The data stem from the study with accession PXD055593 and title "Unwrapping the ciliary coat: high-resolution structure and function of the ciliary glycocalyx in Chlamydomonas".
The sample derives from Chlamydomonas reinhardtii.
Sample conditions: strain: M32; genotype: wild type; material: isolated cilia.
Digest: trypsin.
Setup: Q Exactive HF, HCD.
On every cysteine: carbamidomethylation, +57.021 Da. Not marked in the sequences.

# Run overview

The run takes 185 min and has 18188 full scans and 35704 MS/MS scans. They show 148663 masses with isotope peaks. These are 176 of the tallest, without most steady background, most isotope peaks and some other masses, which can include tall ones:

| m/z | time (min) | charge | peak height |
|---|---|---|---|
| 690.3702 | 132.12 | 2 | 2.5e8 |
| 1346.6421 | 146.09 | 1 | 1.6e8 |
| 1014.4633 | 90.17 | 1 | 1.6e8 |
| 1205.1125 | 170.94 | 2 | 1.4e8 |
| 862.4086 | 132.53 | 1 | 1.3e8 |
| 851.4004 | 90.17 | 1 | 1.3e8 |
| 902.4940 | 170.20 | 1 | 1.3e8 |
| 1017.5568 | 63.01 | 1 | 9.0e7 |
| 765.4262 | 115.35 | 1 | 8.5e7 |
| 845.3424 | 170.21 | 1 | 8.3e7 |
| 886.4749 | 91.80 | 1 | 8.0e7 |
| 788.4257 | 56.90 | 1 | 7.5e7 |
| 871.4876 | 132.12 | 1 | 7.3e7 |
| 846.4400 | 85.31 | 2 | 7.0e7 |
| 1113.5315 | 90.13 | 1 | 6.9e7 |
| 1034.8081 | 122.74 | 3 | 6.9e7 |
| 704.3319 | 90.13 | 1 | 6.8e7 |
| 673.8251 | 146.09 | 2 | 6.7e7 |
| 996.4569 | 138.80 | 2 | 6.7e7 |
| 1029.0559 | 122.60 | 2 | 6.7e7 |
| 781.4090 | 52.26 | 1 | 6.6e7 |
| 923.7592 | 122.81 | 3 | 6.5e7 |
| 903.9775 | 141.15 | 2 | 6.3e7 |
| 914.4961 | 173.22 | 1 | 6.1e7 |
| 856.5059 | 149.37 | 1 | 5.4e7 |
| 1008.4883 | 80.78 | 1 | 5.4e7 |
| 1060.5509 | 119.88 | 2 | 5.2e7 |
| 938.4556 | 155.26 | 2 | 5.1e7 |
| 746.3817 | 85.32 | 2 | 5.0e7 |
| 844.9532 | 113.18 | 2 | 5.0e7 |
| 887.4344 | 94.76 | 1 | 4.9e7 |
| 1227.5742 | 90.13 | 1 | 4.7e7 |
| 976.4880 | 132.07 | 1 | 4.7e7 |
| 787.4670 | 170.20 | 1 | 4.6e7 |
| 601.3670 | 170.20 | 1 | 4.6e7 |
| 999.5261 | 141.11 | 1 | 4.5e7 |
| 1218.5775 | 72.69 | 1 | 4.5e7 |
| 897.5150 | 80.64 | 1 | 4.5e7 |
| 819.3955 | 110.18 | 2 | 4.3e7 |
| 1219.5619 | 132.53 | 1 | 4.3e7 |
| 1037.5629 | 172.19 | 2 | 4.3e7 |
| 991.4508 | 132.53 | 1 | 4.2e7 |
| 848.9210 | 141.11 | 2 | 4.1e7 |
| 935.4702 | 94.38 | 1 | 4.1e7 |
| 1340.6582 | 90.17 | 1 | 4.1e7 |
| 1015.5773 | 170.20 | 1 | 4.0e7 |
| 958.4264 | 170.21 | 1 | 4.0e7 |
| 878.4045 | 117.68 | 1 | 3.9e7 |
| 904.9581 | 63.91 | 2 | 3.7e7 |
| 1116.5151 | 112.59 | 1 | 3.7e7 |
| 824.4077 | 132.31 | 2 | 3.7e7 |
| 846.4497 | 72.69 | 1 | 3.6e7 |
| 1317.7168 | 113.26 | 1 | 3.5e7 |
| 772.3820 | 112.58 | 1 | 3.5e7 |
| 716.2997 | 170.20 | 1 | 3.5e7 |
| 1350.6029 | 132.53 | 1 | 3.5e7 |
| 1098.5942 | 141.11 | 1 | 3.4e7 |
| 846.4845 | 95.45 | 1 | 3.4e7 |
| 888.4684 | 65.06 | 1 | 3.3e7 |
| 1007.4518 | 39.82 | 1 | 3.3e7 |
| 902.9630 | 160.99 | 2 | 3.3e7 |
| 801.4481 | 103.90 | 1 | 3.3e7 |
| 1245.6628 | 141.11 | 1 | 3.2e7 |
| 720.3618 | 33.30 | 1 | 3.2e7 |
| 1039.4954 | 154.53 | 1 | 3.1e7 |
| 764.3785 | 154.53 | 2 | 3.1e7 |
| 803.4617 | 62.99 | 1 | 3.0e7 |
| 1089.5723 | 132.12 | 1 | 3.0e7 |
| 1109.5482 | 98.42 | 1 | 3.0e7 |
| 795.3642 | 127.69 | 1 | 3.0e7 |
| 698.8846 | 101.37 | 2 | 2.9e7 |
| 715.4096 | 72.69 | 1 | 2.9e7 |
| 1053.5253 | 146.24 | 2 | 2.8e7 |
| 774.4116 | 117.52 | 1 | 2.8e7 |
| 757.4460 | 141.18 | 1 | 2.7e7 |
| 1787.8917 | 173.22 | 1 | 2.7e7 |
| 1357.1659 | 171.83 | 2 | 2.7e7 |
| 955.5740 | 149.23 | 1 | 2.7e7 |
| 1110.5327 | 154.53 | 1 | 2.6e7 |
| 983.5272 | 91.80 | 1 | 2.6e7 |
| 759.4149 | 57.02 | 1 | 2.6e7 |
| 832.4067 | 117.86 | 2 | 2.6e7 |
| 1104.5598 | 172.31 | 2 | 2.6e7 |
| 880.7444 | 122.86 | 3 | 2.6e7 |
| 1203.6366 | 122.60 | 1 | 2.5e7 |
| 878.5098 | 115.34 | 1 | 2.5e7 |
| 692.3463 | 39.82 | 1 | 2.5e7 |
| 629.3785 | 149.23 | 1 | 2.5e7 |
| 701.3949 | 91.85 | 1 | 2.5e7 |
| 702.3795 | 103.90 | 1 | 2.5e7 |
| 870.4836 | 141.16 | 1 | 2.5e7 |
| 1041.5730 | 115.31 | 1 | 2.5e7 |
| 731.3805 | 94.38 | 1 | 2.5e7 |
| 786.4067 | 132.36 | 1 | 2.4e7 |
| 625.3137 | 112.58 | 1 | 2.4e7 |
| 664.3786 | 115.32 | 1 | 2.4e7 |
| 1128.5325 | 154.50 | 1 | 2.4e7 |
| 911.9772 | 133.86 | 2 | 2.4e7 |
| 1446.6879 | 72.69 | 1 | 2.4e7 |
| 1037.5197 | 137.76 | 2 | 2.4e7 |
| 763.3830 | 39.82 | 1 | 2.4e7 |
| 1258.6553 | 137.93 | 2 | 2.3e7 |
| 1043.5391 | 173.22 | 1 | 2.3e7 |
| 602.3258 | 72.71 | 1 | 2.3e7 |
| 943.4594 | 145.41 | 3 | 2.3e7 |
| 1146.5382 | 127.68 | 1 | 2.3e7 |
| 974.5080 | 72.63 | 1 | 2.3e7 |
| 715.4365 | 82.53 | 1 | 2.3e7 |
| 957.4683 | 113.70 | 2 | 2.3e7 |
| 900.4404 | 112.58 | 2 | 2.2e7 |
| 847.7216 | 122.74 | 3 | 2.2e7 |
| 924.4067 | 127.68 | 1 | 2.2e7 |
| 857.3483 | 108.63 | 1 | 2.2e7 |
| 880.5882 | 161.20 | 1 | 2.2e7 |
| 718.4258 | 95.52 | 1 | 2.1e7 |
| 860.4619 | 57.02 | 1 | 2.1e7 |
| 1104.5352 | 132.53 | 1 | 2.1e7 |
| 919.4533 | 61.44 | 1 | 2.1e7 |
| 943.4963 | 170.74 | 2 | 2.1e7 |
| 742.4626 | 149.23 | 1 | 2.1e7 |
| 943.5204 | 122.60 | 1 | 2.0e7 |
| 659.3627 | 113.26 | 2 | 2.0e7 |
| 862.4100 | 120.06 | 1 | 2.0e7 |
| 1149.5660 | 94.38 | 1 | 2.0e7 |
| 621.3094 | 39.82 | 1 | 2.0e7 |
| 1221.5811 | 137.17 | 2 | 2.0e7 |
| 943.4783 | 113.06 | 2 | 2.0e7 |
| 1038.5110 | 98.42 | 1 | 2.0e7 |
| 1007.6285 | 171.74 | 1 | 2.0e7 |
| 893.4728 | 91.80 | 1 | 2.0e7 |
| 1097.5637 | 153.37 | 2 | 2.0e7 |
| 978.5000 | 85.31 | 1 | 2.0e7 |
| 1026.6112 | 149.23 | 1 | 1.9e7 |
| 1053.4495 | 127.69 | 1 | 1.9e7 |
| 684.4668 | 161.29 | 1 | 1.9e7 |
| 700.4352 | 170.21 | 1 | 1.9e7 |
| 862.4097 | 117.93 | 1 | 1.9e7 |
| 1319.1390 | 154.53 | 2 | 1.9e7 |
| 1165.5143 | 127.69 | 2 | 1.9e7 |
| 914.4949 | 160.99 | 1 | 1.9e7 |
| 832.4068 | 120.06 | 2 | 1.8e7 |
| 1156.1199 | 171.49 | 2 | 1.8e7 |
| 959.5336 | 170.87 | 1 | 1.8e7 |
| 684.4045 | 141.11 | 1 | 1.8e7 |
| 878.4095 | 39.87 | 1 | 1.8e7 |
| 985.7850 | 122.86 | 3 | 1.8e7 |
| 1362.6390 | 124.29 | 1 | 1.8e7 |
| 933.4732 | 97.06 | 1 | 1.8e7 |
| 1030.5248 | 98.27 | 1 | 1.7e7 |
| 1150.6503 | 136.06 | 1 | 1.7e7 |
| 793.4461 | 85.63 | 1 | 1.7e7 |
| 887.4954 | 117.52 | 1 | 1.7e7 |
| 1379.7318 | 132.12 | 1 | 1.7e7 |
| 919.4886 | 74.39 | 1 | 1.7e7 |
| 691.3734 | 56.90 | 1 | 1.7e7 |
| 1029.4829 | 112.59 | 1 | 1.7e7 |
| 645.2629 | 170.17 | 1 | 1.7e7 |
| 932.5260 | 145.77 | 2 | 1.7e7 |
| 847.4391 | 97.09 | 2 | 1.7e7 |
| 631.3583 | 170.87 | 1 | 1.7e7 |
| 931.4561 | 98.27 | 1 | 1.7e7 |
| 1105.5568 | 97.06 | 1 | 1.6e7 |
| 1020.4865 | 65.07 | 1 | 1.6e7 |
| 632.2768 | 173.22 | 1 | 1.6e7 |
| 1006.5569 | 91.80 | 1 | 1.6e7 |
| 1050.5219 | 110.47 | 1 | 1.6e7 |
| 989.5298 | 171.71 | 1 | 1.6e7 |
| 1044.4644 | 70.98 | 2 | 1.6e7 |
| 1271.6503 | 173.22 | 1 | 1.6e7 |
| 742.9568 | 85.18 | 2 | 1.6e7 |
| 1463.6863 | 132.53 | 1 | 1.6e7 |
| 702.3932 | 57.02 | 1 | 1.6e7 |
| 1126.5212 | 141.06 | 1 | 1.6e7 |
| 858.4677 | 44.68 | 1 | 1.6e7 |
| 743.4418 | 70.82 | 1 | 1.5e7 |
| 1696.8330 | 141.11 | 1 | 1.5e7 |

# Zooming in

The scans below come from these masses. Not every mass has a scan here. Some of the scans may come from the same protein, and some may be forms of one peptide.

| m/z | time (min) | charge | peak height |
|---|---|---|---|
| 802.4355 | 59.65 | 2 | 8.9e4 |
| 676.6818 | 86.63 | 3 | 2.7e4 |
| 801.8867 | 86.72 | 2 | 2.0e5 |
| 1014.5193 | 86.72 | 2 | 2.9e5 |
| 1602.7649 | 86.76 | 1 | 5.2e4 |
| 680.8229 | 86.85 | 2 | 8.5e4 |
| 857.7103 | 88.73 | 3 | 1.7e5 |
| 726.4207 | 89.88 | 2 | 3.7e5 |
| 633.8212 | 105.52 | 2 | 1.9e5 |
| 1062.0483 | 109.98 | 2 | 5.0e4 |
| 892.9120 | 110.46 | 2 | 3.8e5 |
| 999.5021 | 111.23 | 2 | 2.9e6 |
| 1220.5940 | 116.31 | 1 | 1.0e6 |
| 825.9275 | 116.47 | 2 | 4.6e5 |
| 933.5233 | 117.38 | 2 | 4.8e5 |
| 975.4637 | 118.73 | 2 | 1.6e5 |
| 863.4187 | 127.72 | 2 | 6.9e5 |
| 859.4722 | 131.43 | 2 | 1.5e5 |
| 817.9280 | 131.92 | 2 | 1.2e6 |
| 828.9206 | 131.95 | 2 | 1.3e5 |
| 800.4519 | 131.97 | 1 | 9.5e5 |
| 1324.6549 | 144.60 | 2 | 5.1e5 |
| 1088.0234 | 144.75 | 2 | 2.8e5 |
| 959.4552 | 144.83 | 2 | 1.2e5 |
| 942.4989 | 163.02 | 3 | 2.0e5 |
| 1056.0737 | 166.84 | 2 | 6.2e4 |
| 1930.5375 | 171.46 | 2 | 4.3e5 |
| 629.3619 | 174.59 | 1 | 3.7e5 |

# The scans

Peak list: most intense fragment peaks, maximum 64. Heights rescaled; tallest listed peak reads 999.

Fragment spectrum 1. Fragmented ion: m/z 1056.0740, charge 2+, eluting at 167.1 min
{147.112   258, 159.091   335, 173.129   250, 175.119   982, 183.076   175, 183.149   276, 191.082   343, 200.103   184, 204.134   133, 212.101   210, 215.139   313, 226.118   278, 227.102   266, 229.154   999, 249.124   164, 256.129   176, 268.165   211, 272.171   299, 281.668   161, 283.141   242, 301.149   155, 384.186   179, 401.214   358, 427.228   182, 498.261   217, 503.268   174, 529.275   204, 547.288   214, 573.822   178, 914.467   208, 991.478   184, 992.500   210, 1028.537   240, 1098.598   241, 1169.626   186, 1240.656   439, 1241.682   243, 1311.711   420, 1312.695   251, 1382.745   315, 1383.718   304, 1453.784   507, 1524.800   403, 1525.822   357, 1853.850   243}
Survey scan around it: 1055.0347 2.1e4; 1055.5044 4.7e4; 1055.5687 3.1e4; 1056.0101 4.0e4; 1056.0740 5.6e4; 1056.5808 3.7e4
Plausible peptides: {"AQTATLAAAAAAAITNAVQPER as its M+1 isotope": 0.99}
From: Uncharacterized protein (CHLRE_15g636600v5, A0A2K3CWI5)
Fragment matches: 175.119 (y1), 1453.784 (y15), 1240.656 (y12), 1311.711 (y13), 1524.800 (y16), 401.214 (y3), 1382.745 (y14), 215.139 (int(TL)), 226.118 (int(QP)), 227.102 (int(PE)), 283.141 (b3-H2O), 1098.598 (y10), 914.467 (y8), 529.275 (y4), 1169.626 (y11), 200.103 (b2), 384.186 (y3-NH3), 183.076 (b2-NH3), 301.149 (b3)

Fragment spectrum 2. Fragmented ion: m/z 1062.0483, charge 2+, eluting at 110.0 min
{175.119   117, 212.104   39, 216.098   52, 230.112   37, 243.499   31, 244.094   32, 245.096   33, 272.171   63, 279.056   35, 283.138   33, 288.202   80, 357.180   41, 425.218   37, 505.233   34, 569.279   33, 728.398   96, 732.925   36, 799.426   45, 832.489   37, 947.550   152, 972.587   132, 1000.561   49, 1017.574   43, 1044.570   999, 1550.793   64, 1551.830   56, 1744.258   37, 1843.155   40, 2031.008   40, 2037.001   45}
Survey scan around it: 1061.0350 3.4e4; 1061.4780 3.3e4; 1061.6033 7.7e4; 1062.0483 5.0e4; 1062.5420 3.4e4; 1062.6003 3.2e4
Plausible peptides: {"SAAAPAPAGAAGGGAASSGSPGGRLR as its M+1 isotope": 0.60}
From: SET domain-containing protein (CHLRE_16g685053v5, A0A2K3CW26), if the peptide is right
Fragment matches: 1044.570 (y11), 175.119 (y1), 288.202 (y2), 212.104 (b3-H2O), 425.218 (int(PAGAAG)), 230.112 (b3), 283.138 (b4-H2O)

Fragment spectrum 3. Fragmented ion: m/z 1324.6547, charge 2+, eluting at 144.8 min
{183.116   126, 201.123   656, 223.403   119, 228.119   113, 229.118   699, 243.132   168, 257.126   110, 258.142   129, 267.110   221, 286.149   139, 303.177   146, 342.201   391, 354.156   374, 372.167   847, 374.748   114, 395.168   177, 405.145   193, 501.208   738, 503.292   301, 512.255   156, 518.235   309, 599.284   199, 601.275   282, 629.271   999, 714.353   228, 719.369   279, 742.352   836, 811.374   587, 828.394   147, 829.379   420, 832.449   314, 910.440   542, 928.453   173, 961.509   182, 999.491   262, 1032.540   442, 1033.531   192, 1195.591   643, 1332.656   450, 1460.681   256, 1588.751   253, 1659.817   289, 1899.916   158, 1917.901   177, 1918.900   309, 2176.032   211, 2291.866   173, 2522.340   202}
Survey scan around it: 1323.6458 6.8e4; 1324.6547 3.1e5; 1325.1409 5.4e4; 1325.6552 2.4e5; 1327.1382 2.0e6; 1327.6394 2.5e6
Plausible peptides: {"EVLMGSIEEAQQHYAELSESIQR as its M+1 isotope": 0.99}
From: CCDC113/CCDC96 coiled-coil domain-containing protein (CHLRE_03g160050v5, A0A2K3DWC0)
Fragment matches: 372.167 (int(HYA)), 501.208 (int(HYAE)), 229.118 (b2), 201.123 (a2), 1195.591 (y10), 1332.656 (y11), 1032.540 (y9), 342.201 (b3), 832.449 (y7), 1918.900 (y16 M+1), 503.292 (y4), 1659.817 (y14), 719.369 (y6), 1588.751 (y13), 599.284 (b6-H2O), 961.509 (y8), 1917.901 (y16), 1899.916 (y16-H2O), 512.255 (b5-H2O), 303.177 (y2), 286.149 (y2-NH3)

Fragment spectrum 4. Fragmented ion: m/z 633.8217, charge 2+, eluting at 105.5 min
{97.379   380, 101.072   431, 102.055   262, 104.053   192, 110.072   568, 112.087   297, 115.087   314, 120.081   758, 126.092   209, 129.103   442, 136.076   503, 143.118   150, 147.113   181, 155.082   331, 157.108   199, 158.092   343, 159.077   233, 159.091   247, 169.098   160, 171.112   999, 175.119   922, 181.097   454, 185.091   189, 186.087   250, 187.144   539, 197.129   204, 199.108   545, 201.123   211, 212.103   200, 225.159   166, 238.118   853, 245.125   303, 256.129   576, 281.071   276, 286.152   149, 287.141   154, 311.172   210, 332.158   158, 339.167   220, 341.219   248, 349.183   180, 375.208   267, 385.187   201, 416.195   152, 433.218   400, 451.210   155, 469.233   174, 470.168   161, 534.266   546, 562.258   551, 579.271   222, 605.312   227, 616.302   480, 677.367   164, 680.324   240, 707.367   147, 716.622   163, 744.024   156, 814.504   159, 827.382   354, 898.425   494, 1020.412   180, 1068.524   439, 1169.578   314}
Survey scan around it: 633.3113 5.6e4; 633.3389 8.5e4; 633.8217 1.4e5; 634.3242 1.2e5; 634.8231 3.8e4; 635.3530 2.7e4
Plausible peptides: {"PTGLAFTTESSR": 0.99}
From: Uncharacterized protein (CHLRE_01g043800v5, A0A2K3E7K8)
Fragment matches: 171.112 (a2), 175.119 (y1), 238.118 (b3-H2O), 120.081 (imm(F)), 256.129 (b3), 199.108 (b2), 898.425 (y8), 181.097 (b2-H2O), 1068.524 (y10), 827.382 (y7), 158.092 (y1-NH3), 1169.578 (y11), 245.125 (y2-NH3), 112.087 (imm(R-NH3)), 102.055 (imm(E)), 680.324 (y6), 159.077 (int(TG)), 579.271 (y5), 157.108 (y1-H2O), 349.183 (y3), 332.158 (y3-NH3)

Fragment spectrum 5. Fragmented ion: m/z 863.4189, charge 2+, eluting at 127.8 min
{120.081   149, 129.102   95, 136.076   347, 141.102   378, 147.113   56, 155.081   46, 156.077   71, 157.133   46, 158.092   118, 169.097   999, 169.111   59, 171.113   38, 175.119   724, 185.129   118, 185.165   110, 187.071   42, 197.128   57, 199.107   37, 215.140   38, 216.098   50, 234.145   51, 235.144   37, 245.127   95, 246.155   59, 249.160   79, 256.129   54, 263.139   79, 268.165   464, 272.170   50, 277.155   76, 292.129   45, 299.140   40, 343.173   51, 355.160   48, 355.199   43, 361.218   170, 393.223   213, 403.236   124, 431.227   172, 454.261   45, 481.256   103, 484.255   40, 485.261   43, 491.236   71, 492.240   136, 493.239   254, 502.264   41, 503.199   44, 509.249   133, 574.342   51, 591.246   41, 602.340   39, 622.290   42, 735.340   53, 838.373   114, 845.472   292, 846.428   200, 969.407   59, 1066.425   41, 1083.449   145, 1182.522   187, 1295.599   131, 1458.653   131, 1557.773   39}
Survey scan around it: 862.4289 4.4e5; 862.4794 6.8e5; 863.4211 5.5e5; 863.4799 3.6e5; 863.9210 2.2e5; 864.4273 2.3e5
Plausible peptides: {"PAVYLVNMSENDFAR": 0.99}
From: Obg-like ATPase 1 (CHLRE_02g104900v5, A8I495)
Fragment matches: 169.097 (b2), 175.119 (y1), 268.165 (b3), 141.102 (a2), 136.076 (imm(Y)), 393.223 (y3), 1182.522 (y10), 431.227 (b4), 120.081 (imm(F)), 1083.449 (y9), 1295.599 (y11), 1458.653 (y12), 158.092 (y1-NH3), 838.373 (y7), 263.139 (int(VY)), 249.160 (int(YL-CO)), 277.155 (int(YL)), 246.155 (y2), 969.407 (y8), 622.290 (y5), 1066.425 (y9-NH3), 171.113 (int(AV)), 235.144 (int(VY-CO))

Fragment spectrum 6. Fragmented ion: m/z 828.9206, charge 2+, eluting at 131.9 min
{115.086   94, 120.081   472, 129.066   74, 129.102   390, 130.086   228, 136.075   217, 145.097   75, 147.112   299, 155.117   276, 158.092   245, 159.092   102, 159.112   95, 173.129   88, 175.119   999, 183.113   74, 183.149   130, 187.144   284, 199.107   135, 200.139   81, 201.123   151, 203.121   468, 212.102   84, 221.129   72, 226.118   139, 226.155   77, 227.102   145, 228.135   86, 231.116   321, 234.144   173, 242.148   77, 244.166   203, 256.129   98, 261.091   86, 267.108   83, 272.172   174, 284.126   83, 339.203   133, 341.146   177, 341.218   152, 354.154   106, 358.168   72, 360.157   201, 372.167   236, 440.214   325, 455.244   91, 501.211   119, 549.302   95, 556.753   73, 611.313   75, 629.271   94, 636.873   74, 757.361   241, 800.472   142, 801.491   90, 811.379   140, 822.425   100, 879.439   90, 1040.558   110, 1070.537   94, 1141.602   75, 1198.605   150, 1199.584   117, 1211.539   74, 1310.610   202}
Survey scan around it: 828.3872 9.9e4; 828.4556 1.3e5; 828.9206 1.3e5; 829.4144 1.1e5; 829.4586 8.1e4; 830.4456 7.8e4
Plausible peptides: {"VMEVGAFTPAAVDLSK with a sodium ion in place of a proton (+21.982 Da) (unlocalised)": 0.90}
From: Radial spoke protein 11 (PF25, Q27YU3)
Fragment matches: 120.081 (imm(F)), 203.121 (a2), 129.102 (y1-H2O), 231.116 (b2), 147.112 (y1), 130.086 (y1-NH3), 1310.610 (b13), 360.157 (b3), 234.144 (y2), 1198.605 (y12), 339.203 (int(PAAV)), 822.425 (y8), 1070.537 (y10), 228.135 (int(VGA)), 242.148 (int(AAV)), 1141.602 (y11)

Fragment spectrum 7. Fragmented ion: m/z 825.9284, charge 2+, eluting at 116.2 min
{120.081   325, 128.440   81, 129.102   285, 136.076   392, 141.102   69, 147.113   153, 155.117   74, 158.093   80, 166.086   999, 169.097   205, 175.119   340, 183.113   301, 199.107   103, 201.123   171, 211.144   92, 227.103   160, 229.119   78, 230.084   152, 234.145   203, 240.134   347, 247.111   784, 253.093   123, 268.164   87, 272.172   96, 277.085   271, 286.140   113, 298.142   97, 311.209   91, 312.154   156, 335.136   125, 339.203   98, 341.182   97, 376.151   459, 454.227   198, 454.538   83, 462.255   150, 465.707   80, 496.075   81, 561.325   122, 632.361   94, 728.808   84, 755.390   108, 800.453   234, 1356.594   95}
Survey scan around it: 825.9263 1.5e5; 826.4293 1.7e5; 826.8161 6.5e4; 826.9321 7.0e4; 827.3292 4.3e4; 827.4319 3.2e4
Plausible peptides: {"VM[Oxidation]EVGAFTPAAVDLSK": 0.99}
From: Radial spoke protein 11 (PF25, Q27YU3)
Fragment matches: 247.111 (b2), 376.151 (b3), 240.134 (int(PAA)), 120.081 (imm(F)), 183.113 (b2-CH4SO), 129.102 (y1-H2O), 800.453 (y8), 234.145 (y2), 454.227 (int(PAAVD)), 312.154 (b3-CH4SO), 147.113 (y1), 462.255 (y4), 561.325 (y5), 286.140 (int(EVG)), 339.203 (int(PAAV)), 341.182 (int(TPAA)), 632.361 (y6)

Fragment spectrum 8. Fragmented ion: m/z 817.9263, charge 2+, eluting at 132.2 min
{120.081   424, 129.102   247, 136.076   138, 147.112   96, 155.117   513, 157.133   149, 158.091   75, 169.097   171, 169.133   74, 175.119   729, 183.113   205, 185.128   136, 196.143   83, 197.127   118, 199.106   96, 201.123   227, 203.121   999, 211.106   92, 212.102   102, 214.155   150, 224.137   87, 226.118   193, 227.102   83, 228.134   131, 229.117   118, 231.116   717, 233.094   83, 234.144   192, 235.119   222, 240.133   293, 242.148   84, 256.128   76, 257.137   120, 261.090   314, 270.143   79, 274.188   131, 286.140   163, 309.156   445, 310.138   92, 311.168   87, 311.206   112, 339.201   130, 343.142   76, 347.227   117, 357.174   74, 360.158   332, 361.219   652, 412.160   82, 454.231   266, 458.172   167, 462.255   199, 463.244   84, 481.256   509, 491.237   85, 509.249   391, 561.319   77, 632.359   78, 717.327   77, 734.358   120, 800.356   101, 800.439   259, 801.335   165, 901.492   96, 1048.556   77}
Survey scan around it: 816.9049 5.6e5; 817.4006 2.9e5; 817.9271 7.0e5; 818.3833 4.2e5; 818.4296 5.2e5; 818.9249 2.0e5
Relative to scan 7, the neutral mass is about 16.00 Da lighter. Shared peaks include that scan's y1, y2, y4, y5, y6 and y8.
Plausible peptides: {"VMEVGAFTPAAVDLSK": 0.99}
From: Radial spoke protein 11 (PF25, Q27YU3)
Fragment matches: 203.121 (a2), 231.116 (b2), 120.081 (imm(F)), 360.158 (b3), 240.133 (int(PAA)), 454.231 (int(PAAVD)), 800.439 (y8), 129.102 (y1-H2O), 462.255 (y4), 234.144 (y2), 286.140 (int(EVG)), 228.134 (int(VGA)), 339.201 (int(PAAV)), 734.358 (b7), 347.227 (y3), 901.492 (y9), 147.112 (y1), 242.148 (int(AAV)), 270.143 (int(TPA)), 632.359 (y6), 561.319 (y5), 1048.556 (y10), 357.174 (int(EVGA))

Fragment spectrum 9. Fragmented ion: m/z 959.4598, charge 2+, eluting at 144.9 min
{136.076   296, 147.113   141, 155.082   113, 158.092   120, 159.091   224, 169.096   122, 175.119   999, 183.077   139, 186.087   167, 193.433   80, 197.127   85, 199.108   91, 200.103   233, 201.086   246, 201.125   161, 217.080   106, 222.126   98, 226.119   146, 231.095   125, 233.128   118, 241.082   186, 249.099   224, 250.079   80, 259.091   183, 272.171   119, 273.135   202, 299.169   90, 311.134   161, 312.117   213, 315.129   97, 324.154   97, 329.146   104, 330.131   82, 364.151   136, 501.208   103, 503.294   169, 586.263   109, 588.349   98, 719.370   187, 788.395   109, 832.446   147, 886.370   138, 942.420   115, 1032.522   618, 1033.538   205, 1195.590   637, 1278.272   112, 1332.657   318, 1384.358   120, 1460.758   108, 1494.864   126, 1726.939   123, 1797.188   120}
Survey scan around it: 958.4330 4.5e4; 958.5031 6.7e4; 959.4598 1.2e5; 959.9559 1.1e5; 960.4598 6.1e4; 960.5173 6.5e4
Plausible peptides: {"EEAQQHYAELSESIQR": 0.99}
From: CCDC113/CCDC96 coiled-coil domain-containing protein (CHLRE_03g160050v5, A0A2K3DWC0)
Fragment matches: 175.119 (y1), 1195.590 (y10), 1032.522 (y9), 1332.657 (y11), 136.076 (imm(Y)), 201.086 (int(EA)), 200.103 (int(AQ)), 312.117 (b3-H2O), 719.370 (y6), 241.082 (b2-H2O), 259.091 (b2), 503.294 (y4), 311.134 (int(EAQ-H2O)), 201.125 (int(LS)), 832.446 (y7), 183.077 (int(EA-H2O)), 886.370 (b7), 364.151 (int(YAE)), 231.095 (a2), 158.092 (y1-NH3), 217.080 (int(SE)), 329.146 (int(EAQ)), 501.208 (int(HYAE)), 330.131 (b3)

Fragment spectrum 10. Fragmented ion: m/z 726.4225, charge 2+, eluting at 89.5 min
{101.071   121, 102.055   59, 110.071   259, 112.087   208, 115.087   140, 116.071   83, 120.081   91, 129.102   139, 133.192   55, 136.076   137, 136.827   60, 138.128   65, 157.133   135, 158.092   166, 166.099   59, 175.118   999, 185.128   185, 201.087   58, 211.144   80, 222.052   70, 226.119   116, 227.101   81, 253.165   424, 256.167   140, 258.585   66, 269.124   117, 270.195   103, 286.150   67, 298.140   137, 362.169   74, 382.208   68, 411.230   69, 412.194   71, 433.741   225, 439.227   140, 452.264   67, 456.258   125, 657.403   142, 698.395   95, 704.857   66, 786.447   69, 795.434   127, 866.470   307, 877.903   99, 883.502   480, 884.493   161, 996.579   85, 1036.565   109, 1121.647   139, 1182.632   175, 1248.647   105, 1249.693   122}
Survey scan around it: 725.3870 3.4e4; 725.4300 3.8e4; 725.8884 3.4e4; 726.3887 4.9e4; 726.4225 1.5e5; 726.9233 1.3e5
Plausible peptides: {"LRGELPEAVALQR": 0.99}
From: Uncharacterized protein (CHLRE_06g268800v5, A0A2K3DN83)
Fragment matches: 175.118 (y1), 883.502 (y8), 253.165 (b2-NH3), 866.470 (b8), 433.741 (b8++), 112.087 (imm(R-NH3)), 185.128 (int(AL)), 1182.632 (y11), 158.092 (y1-NH3), 657.403 (y6), 439.227 (b4-NH3), 298.140 (int(PEA)), 157.133 (int(AL-CO)), 795.434 (b7), 456.258 (b4), 101.071 (imm(Q)), 1036.565 (b10), 270.195 (b2), 996.579 (y9), 227.101 (int(PE)), 211.144 (int(LP)), 786.447 (y7), 286.150 (y2-NH3), 102.055 (imm(E)), 201.087 (int(EA))

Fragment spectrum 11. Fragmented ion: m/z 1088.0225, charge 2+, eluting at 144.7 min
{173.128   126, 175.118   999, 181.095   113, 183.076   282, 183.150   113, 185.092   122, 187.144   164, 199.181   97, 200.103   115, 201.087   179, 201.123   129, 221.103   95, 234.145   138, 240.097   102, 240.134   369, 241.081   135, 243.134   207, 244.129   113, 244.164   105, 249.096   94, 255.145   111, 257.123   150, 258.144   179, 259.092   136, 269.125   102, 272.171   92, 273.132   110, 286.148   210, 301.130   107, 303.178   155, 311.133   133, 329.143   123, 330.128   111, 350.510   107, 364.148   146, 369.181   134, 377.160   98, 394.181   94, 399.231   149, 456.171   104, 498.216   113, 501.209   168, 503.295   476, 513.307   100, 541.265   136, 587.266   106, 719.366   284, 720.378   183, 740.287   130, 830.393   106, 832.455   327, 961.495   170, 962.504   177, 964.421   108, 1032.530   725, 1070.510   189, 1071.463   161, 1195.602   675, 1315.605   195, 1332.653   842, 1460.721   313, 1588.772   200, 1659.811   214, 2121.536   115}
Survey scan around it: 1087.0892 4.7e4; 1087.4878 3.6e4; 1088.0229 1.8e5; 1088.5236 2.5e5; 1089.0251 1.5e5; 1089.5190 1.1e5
Relative to scan 9, this peptide measures about 257.13 Da heavier. Shared peaks include scan 9's y1, y4, y6, y7, y9, y10 and y11. Moved by the same mass: scan 9's b3 to 587.266 (b6 here).
Plausible peptides: {"GSIEEAQQHYAELSESIQR": 0.99}
From: CCDC113/CCDC96 coiled-coil domain-containing protein (CHLRE_03g160050v5, A0A2K3DWC0)
Fragment matches: 175.118 (y1), 1332.653 (y11), 1032.530 (y9), 1195.602 (y10), 503.295 (y4), 240.134 (b3-H2O), 832.455 (y7), 1460.721 (y12), 719.366 (y6), 183.076 (int(EA-H2O)), 1659.811 (y14), 286.148 (y2-NH3), 243.134 (int(IE)), 1588.772 (y13), 201.087 (int(EA)), 258.144 (b3), 962.504 (y8 M+1), 961.495 (y8), 501.209 (int(HYAE)), 303.178 (y2), 257.123 (int(QQ)), 399.231 (y3-NH3), 364.148 (int(YAE)), 259.092 (int(EE)), 241.081 (int(EE-H2O)), 369.181 (b4-H2O), 311.133 (int(EAQ-H2O)), 201.123 (int(SI)), 173.128 (int(SI-CO)), 329.143 (int(EAQ)), 200.103 (int(AQ)), 498.216 (b5-H2O), 330.128 (int(EEA)), 273.132 (int(HY-CO)), 301.130 (int(HY)), 587.266 (b6), 394.181 (int(QQH))

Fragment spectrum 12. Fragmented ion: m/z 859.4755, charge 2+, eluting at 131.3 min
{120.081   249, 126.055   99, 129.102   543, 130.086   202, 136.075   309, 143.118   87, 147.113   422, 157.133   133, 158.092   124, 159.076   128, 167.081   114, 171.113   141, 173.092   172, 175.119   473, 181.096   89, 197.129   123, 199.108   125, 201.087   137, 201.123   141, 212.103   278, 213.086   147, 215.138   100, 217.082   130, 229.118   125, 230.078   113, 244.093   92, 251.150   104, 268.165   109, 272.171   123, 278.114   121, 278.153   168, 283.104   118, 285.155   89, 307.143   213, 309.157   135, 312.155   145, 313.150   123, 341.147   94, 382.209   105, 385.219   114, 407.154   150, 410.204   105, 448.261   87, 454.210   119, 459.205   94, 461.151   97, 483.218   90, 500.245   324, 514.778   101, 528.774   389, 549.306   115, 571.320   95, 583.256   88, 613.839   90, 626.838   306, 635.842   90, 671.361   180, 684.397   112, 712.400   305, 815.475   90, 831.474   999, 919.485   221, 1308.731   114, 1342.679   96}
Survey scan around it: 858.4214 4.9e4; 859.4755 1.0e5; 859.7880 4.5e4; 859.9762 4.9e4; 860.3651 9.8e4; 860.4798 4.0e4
Plausible peptides: {"PPNTPLLGEHLTAVMK": 0.99}
From: Uncharacterized protein (CHLRE_01g043800v5, A0A2K3E7K8)
Fragment matches: 129.102 (y1-H2O), 147.113 (y1), 528.774 (b10++), 626.838 (b12-H2O++), 919.485 (b9), 130.086 (y1-NH3), 671.361 (b13++), 278.153 (y2), 309.157 (b3), 313.150 (int(PNT)), 549.306 (y5), 1308.731 (y12), 382.209 (a4), 410.204 (b4), 635.842 (b12++), 448.261 (y4)

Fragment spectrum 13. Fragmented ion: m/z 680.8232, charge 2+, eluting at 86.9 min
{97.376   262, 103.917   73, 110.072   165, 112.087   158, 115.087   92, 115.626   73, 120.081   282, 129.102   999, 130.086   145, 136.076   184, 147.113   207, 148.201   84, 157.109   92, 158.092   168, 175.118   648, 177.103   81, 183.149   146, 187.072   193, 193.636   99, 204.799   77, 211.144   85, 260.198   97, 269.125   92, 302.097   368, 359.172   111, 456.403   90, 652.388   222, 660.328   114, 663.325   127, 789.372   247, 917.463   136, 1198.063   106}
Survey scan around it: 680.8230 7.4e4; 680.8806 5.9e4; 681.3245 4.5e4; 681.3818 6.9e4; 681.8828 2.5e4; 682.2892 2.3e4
Plausible peptides: {"ADDAAKEEEVQR": 0.99}
From: CCDC113/CCDC96 coiled-coil domain-containing protein (CHLRE_03g160050v5, A0A2K3DWC0)
Fragment matches: 175.118 (y1), 302.097 (b3), 789.372 (y6), 187.072 (b2), 158.092 (y1-NH3), 112.087 (imm(R-NH3)), 917.463 (y7), 660.328 (y5), 157.109 (y1-H2O)

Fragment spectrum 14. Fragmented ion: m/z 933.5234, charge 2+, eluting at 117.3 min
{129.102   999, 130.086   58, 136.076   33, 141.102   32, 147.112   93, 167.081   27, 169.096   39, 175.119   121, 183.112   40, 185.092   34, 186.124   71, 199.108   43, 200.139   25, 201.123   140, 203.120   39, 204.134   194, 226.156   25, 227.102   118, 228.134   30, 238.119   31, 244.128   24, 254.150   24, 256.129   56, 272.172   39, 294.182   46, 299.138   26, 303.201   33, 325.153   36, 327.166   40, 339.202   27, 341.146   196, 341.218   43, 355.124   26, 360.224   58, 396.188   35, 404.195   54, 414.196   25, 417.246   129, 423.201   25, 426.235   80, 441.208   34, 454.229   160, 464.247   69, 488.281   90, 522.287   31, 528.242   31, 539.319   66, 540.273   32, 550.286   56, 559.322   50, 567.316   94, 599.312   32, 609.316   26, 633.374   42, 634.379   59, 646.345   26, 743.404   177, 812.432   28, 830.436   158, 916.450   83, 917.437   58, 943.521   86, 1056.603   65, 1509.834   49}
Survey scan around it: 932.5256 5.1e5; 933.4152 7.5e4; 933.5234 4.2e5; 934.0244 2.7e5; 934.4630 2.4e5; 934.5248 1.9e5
Plausible peptides: {"DIKPENLLISPSAAGGVGK": 0.98}
From: Protein kinase domain-containing protein (CHLRE_12g538300v5, A0A2K3D5B0)
Fragment matches: 129.102 (y1-H2O), 341.146 (int(PEN)), 204.134 (y2), 743.404 (y9), 454.229 (int(PENL)), 830.436 (y10), 201.123 (a2), 417.246 (y5), 567.316 (int(PENLL)), 147.112 (y1), 488.281 (y6), 943.521 (y11), 186.124 (y2-H2O), 1056.603 (y12), 130.086 (y1-NH3), 360.224 (y4), 256.129 (int(PSA)), 559.322 (y7), 1509.834 (y16), 341.218 (int(NLL)), 327.166 (int(PSAA)), 441.208 (int(PSAAGG)), 303.201 (y3), 238.119 (int(PSA-H2O)), 812.432 (y10-H2O), 339.202 (b3-H2O), 646.345 (y8)

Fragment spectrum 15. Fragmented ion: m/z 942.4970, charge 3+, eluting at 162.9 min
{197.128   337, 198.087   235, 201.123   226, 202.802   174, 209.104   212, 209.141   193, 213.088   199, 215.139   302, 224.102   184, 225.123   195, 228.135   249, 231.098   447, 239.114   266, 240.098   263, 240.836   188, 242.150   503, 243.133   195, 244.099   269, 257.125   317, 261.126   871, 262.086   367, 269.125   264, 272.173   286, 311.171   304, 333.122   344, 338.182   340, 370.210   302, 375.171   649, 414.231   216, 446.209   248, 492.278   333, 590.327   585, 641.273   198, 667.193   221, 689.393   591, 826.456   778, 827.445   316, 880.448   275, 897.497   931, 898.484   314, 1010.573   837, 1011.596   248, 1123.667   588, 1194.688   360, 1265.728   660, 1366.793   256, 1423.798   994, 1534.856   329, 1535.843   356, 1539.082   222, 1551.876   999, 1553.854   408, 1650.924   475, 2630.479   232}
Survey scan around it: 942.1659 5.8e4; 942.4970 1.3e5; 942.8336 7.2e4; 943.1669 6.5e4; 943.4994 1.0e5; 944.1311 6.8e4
Plausible peptides: {"IM[Oxidation]NATEELQQVQGTAALLAHVSISQR as its M+1 isotope": 0.95}
From: CCDC113/CCDC96 coiled-coil domain-containing protein (CHLRE_03g160050v5, A0A2K3DWC0)
Fragment matches: 1551.876 (y15), 1423.798 (y14), 897.497 (y8), 261.126 (b2), 1010.573 (y9), 826.456 (y7), 1265.728 (y12), 375.171 (b3), 689.393 (y6), 1123.667 (y10), 590.327 (y5), 242.150 (int(LQ)), 1650.924 (y16), 231.098 (int(TE)), 262.086 (int(M[Oxidation]N)), 1194.688 (y11), 333.122 (int(M[Oxidation]NA)), 197.128 (b2-CH4SO), 1534.856 (y15-NH3), 257.125 (int(QQ)), 311.171 (b3-CH4SO), 215.139 (int(EL-CO)), 370.210 (int(LQQ)), 880.448 (y8-NH3), 1366.793 (y13), 228.135 (int(QV)), 446.209 (b4), 201.123 (int(SI)), 209.104 (int(AH)), 213.088 (int(TE-H2O)), 225.123 (int(EL-H2O)), 243.133 (int(EL))

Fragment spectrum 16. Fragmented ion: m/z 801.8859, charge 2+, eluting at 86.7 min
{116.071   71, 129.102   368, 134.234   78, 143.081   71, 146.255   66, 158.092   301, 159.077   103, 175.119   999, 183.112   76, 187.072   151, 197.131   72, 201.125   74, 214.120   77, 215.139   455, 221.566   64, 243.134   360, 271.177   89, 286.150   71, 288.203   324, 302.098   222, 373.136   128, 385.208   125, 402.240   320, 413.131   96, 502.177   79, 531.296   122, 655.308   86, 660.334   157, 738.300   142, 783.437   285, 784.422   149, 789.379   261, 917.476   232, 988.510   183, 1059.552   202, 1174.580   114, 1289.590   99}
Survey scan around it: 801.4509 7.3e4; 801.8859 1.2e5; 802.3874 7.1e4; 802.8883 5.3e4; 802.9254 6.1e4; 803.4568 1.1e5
Compared with scan 13, the neutral mass is about 242.13 Da heavier. The peaks in common include scan 13's y1, y5, y6 and y7.
Plausible peptides: {"LEADDAAKEEEVQR": 0.99}
From: CCDC113/CCDC96 coiled-coil domain-containing protein (CHLRE_03g160050v5, A0A2K3DWC0)
Fragment matches: 175.119 (y1), 215.139 (a2), 243.134 (b2), 402.240 (y3), 158.092 (y1-NH3), 789.379 (y6), 917.476 (y7), 302.098 (int(ADD)), 1059.552 (y9), 988.510 (y8), 660.334 (y5), 187.072 (int(AD)), 373.136 (int(ADDA)), 531.296 (y4), 1174.580 (y10), 159.077 (int(AD-CO)), 1289.590 (y11), 271.177 (int(AAK)), 286.150 (y2-NH3), 143.081 (int(AA))

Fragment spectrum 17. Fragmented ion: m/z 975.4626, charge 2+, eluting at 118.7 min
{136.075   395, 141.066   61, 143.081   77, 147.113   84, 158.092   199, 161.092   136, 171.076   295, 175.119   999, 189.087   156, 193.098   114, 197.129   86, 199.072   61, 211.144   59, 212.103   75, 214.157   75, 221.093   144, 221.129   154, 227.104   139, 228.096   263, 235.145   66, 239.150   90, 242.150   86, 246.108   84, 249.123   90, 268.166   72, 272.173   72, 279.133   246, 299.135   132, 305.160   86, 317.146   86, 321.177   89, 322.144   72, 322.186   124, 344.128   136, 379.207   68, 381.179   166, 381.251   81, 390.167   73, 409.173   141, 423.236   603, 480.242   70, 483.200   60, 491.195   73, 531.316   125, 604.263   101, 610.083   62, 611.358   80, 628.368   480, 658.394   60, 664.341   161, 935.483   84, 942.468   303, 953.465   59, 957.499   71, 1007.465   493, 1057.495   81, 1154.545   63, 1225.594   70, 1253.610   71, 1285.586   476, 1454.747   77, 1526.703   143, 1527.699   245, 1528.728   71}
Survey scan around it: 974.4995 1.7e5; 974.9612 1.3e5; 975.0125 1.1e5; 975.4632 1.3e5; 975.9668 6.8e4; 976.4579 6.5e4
Plausible peptides: {"STGYVRPMDFVGTDTFR as its M+1 isotope": 0.90}
From: Uncharacterized protein (CHLRE_17g732150v5, A8JFD9)
Fragment matches: 175.119 (y1), 423.236 (y3), 1007.465 (b9), 1285.586 (y11), 136.075 (imm(Y)), 942.468 (y8), 171.076 (b2-H2O), 228.096 (b3-H2O), 1527.699 (b14 M+1), 158.092 (y1-NH3), 381.179 (a4), 664.341 (b6), 189.087 (b2), 221.129 (int(TF-CO)), 221.093 (int(GY)), 1526.703 (b14), 409.173 (b4), 161.092 (a2), 344.128 (int(PMD)), 322.186 (y2), 193.098 (int(GY-CO)), 249.123 (int(TF)), 305.160 (y2-NH3), 246.108 (b3), 1057.495 (y9), 491.195 (int(PMDF)), 1253.610 (b11), 1154.545 (b10)
Looks chimeric with: STQLSTPEYVDVPPLSSK (2+), giving 147.113 (y1), 317.146 (b3), 321.177 (y3), 531.316 (y5), 628.368 (y6)

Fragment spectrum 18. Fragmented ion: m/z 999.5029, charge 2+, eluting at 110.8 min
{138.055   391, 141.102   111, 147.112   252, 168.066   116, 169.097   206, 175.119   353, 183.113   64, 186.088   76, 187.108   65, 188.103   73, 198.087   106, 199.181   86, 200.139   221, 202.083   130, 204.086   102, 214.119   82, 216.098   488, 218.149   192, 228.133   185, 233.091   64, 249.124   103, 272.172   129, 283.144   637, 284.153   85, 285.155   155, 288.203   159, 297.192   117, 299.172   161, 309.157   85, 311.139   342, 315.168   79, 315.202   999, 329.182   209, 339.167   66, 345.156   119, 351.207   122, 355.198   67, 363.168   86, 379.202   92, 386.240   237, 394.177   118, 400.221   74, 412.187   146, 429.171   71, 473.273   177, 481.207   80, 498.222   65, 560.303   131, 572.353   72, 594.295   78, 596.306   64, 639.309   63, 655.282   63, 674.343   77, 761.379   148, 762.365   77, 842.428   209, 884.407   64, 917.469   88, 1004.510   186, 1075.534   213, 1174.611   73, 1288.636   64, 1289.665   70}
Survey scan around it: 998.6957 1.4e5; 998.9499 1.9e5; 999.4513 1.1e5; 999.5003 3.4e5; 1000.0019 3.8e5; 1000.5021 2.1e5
Plausible peptides: {"YFTNLANVASGVSNSSAPAK": 0.99}
From: Radial spoke protein 11 (PF25, Q27YU3)
Fragment matches: 315.202 (y3), 283.144 (a2), 216.098 (int(TN)), 311.139 (b2), 147.112 (y1), 386.240 (y4), 200.139 (y2-H2O), 1075.534 (y12), 329.182 (int(TNL)), 842.428 (y9-H2O), 169.097 (int(AP)), 218.149 (y2), 1004.510 (y11), 228.133 (int(NL)), 473.273 (y5), 299.172 (int(NLA)), 285.155 (int(ANV)), 761.379 (y8), 412.187 (b3), 560.303 (y6), 202.083 (int(SN)), 345.156 (int(FTN-H2O)), 394.177 (b3-H2O), 297.192 (y3-H2O), 141.102 (int(AP-CO)), 198.087 (int(TN-H2O)), 249.124 (int(FT)), 917.469 (y10), 363.168 (int(FTN)), 214.119 (int(NV)), 315.168 (int(VASG)), 674.343 (y7), 186.088 (int(AN)), 400.221 (int(TNLA)), 1174.611 (y13), 188.103 (int(TN-CO)), 187.108 (int(VS)), 1288.636 (y14), 639.309 (b5)

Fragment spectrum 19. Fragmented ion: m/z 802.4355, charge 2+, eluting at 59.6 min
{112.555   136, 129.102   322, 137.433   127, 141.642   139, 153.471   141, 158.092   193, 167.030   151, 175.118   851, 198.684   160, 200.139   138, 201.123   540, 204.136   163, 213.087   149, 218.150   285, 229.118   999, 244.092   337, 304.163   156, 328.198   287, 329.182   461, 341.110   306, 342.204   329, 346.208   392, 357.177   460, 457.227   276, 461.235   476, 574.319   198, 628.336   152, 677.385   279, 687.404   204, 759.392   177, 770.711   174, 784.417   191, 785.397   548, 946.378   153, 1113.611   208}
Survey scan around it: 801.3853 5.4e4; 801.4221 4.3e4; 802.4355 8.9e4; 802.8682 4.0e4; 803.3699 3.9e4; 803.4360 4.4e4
Plausible peptides: no peptide assigned

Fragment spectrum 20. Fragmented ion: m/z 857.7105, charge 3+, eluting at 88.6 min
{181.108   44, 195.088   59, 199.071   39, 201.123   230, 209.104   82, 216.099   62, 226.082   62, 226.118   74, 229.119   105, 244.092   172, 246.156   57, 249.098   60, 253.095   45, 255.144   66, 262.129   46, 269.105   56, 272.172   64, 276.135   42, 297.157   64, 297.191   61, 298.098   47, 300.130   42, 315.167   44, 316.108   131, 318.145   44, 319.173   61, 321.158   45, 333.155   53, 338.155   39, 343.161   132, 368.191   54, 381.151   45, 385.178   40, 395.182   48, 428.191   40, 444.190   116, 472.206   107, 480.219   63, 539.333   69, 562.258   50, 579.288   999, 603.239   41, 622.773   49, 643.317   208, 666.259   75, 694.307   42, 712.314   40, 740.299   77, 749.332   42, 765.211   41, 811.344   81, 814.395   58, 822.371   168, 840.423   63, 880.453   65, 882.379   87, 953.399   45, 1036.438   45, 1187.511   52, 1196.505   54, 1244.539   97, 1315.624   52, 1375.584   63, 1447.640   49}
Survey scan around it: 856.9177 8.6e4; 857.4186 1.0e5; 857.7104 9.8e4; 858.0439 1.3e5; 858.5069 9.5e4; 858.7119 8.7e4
Plausible peptides: {"DINEMHAAATAAMGGGGGHGADPYGSR": 0.99}
From: Protein kinase domain-containing protein (CHLRE_12g538300v5, A0A2K3D5B0)
Fragment matches: 579.288 (y5), 201.123 (a2), 244.092 (int(NE)), 822.371 (y8), 343.161 (b3), 472.206 (b4), 229.119 (b2), 1244.539 (y14), 882.379 (b8), 209.104 (int(HA)), 811.344 (b7), 740.299 (b6), 480.219 (y9++), 1375.584 (y15), 226.082 (int(NE-H2O)), 216.099 (int(NE-CO)), 319.173 (y3), 195.088 (int(GH)), 269.105 (int(MH)), 1187.511 (y13), 562.258 (y5-NH3), 622.773 (y14++), 1036.438 (b10-H2O), 381.151 (int(HGAD)), 953.399 (b9), 318.145 (int(PYG)), 181.108 (int(HA-CO)), 315.167 (a3), 694.307 (y6), 603.239 (b5), 712.314 (b15-H2O++)

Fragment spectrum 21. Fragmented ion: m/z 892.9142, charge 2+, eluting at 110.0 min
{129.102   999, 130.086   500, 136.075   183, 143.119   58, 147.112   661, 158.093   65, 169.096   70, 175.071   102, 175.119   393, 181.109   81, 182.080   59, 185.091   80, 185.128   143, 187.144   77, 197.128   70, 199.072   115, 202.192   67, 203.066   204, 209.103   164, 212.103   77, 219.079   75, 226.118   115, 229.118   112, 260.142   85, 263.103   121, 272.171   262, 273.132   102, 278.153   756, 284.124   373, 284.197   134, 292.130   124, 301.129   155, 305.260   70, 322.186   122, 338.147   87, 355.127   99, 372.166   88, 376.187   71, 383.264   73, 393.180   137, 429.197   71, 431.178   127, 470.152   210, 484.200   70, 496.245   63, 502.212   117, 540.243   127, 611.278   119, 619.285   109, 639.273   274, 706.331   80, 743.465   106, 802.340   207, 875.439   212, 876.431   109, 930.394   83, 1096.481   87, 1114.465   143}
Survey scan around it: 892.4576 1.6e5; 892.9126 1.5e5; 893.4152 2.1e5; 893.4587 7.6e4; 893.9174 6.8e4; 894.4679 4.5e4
Plausible peptides: {"DSVEAHYQTTIFDMK": 0.99}
From: CCDC113/CCDC96 coiled-coil domain-containing protein (CHLRE_03g160050v5, A0A2K3DWC0)
Fragment matches: 129.102 (y1-H2O), 278.153 (y2), 147.112 (y1), 130.086 (y1-NH3), 284.124 (b3-H2O), 639.273 (b6), 802.340 (b7), 203.066 (b2), 136.075 (imm(Y)), 209.103 (int(AH)), 301.129 (int(HY)), 393.180 (y3), 431.178 (b4), 540.243 (y4), 292.130 (int(YQ)), 263.103 (int(FD)), 611.278 (a6), 502.212 (b5), 229.118 (int(VE)), 175.071 (a2), 273.132 (int(HY-CO)), 372.166 (int(AHY)), 338.147 (int(EAH)), 260.142 (y2-H2O), 930.394 (b8), 181.109 (int(AH-CO)), 376.187 (int(IFD)), 484.200 (b5-H2O)

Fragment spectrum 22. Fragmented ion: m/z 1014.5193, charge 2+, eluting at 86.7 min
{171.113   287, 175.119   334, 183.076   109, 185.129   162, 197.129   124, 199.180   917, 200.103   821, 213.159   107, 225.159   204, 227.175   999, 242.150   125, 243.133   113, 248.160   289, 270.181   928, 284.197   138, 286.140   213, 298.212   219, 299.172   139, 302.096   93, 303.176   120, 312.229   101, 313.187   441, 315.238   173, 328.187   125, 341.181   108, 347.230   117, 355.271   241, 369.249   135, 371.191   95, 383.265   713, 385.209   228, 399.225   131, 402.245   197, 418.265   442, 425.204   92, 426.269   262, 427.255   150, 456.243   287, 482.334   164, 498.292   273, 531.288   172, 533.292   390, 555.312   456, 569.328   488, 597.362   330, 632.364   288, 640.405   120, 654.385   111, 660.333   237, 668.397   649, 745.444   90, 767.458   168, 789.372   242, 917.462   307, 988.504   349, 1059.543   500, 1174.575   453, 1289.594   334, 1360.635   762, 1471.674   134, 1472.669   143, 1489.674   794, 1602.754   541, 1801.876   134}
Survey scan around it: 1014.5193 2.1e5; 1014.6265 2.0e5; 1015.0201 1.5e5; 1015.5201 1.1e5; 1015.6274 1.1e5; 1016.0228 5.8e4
Against scan 16, the neutral mass is about 425.27 Da heavier. The two peak together, so the shorter may have broken off the longer in the ion source. Recurring here: scan 16's y4, y5, y6, y7, y8, y9, y10 and y11. Shifted by that mass: that scan's b2 to 668.397 (b6 here).
Plausible peptides: {"LLAQLEADDAAKEEEVQR": 0.99}
From: CCDC113/CCDC96 coiled-coil domain-containing protein (CHLRE_03g160050v5, A0A2K3DWC0)
Fragment matches: 227.175 (b2), 199.180 (a2), 200.103 (int(AQ)), 1489.674 (y13), 1360.635 (y12), 668.397 (b6), 1602.754 (y14), 1059.543 (y9), 1174.575 (y10), 313.187 (int(LAQ)), 988.504 (y8), 175.119 (y1), 1289.594 (y11), 917.462 (y7), 426.269 (b4), 789.372 (y6), 660.333 (y5), 298.212 (b3), 402.245 (y3), 531.288 (y4), 185.129 (int(LA)), 1472.669 (y13-H2O M+1), 1471.674 (y13-H2O), 242.150 (int(QL)), 640.405 (a6), 303.176 (y2), 243.133 (int(LE)), 371.191 (int(QLE)), 302.096 (int(ADD))

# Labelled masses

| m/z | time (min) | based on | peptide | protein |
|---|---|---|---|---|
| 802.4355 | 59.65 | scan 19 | no label | - |
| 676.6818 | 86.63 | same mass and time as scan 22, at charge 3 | LLAQLEADDAAKEEEVQR | CCDC113/CCDC96 coiled-coil domain-containing protein (A0A2K3DWC0) |
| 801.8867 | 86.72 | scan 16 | LEADDAAKEEEVQR | CCDC113/CCDC96 coiled-coil domain-containing protein (A0A2K3DWC0) |
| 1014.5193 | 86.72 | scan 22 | LLAQLEADDAAKEEEVQR | CCDC113/CCDC96 coiled-coil domain-containing protein (A0A2K3DWC0) |
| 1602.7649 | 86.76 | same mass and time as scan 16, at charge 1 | LEADDAAKEEEVQR | CCDC113/CCDC96 coiled-coil domain-containing protein (A0A2K3DWC0) |
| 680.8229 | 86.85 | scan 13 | ADDAAKEEEVQR | CCDC113/CCDC96 coiled-coil domain-containing protein (A0A2K3DWC0) |
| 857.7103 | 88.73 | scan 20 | DINEMHAAATAAMGGGGGHGADPYGSR | Protein kinase domain-containing protein (A0A2K3D5B0) |
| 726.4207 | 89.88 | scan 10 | LRGELPEAVALQR | Uncharacterized protein (A0A2K3DN83) |
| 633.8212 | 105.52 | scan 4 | PTGLAFTTESSR | Uncharacterized protein (A0A2K3E7K8) |
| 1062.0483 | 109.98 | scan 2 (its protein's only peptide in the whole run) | SAAAPAPAGAAGGGAASSGSPGGRLR as its M+1 isotope (uncertain) | SET domain-containing protein (A0A2K3CW26), if the peptide is right (rests on one peptide) |
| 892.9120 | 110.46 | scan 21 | DSVEAHYQTTIFDMK | CCDC113/CCDC96 coiled-coil domain-containing protein (A0A2K3DWC0) |
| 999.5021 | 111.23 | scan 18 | YFTNLANVASGVSNSSAPAK | PF25 |
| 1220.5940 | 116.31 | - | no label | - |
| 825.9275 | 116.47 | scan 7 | VM[Oxidation]EVGAFTPAAVDLSK | PF25 |
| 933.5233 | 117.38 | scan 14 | DIKPENLLISPSAAGGVGK | Protein kinase domain-containing protein (A0A2K3D5B0) |
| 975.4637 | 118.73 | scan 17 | STGYVRPMDFVGTDTFR as its M+1 isotope | Uncharacterized protein (A8JFD9) |
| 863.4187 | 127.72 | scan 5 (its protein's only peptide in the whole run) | PAVYLVNMSENDFAR | Obg-like ATPase 1 (A8I495) (rests on one peptide) |
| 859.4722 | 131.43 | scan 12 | PPNTPLLGEHLTAVMK | Uncharacterized protein (A0A2K3E7K8) |
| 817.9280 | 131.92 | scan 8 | VMEVGAFTPAAVDLSK | PF25 |
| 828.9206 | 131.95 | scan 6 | VMEVGAFTPAAVDLSK + a sodium ion in place of a proton (+21.982 Da) (site open) | PF25 |
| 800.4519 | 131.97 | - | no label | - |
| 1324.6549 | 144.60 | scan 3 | EVLMGSIEEAQQHYAELSESIQR as its M+1 isotope | CCDC113/CCDC96 coiled-coil domain-containing protein (A0A2K3DWC0) |
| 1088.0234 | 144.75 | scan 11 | GSIEEAQQHYAELSESIQR | CCDC113/CCDC96 coiled-coil domain-containing protein (A0A2K3DWC0) |
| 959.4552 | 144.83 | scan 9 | EEAQQHYAELSESIQR | CCDC113/CCDC96 coiled-coil domain-containing protein (A0A2K3DWC0) |
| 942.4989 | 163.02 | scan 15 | IM[Oxidation]NATEELQQVQGTAALLAHVSISQR as its M+1 isotope | CCDC113/CCDC96 coiled-coil domain-containing protein (A0A2K3DWC0) |
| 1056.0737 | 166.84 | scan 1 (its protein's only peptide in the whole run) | AQTATLAAAAAAAITNAVQPER as its M+1 isotope | Uncharacterized protein (A0A2K3CWI5) (rests on one peptide) |
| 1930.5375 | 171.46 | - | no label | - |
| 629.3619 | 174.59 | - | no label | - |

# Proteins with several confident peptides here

- Scans 3, 9, 11, 13, 15, 16, 21 and 22: 8 peptides of CCDC113/CCDC96 coiled-coil domain-containing protein (CHLRE_03g160050v5, A0A2K3DWC0). These scans cover residues 220-234, 275-292, 437-459 and 464-489 of its 490 residues.
- Scans 4 and 12: 2 peptides of Uncharacterized protein (CHLRE_01g043800v5, A0A2K3E7K8). These scans cover residues 153-168 and 622-633 of its 670 residues.
- Scans 6, 7, 8 and 18: 2 peptides of Radial spoke protein 11 (PF25, Q27YU3). These scans cover residues 44-63 and 102-117 of its 204 residues.
- Scans 14 and 20: 2 peptides of Protein kinase domain-containing protein (CHLRE_12g538300v5, A0A2K3D5B0). These scans cover residues 144-162 and 407-433 of its 640 residues.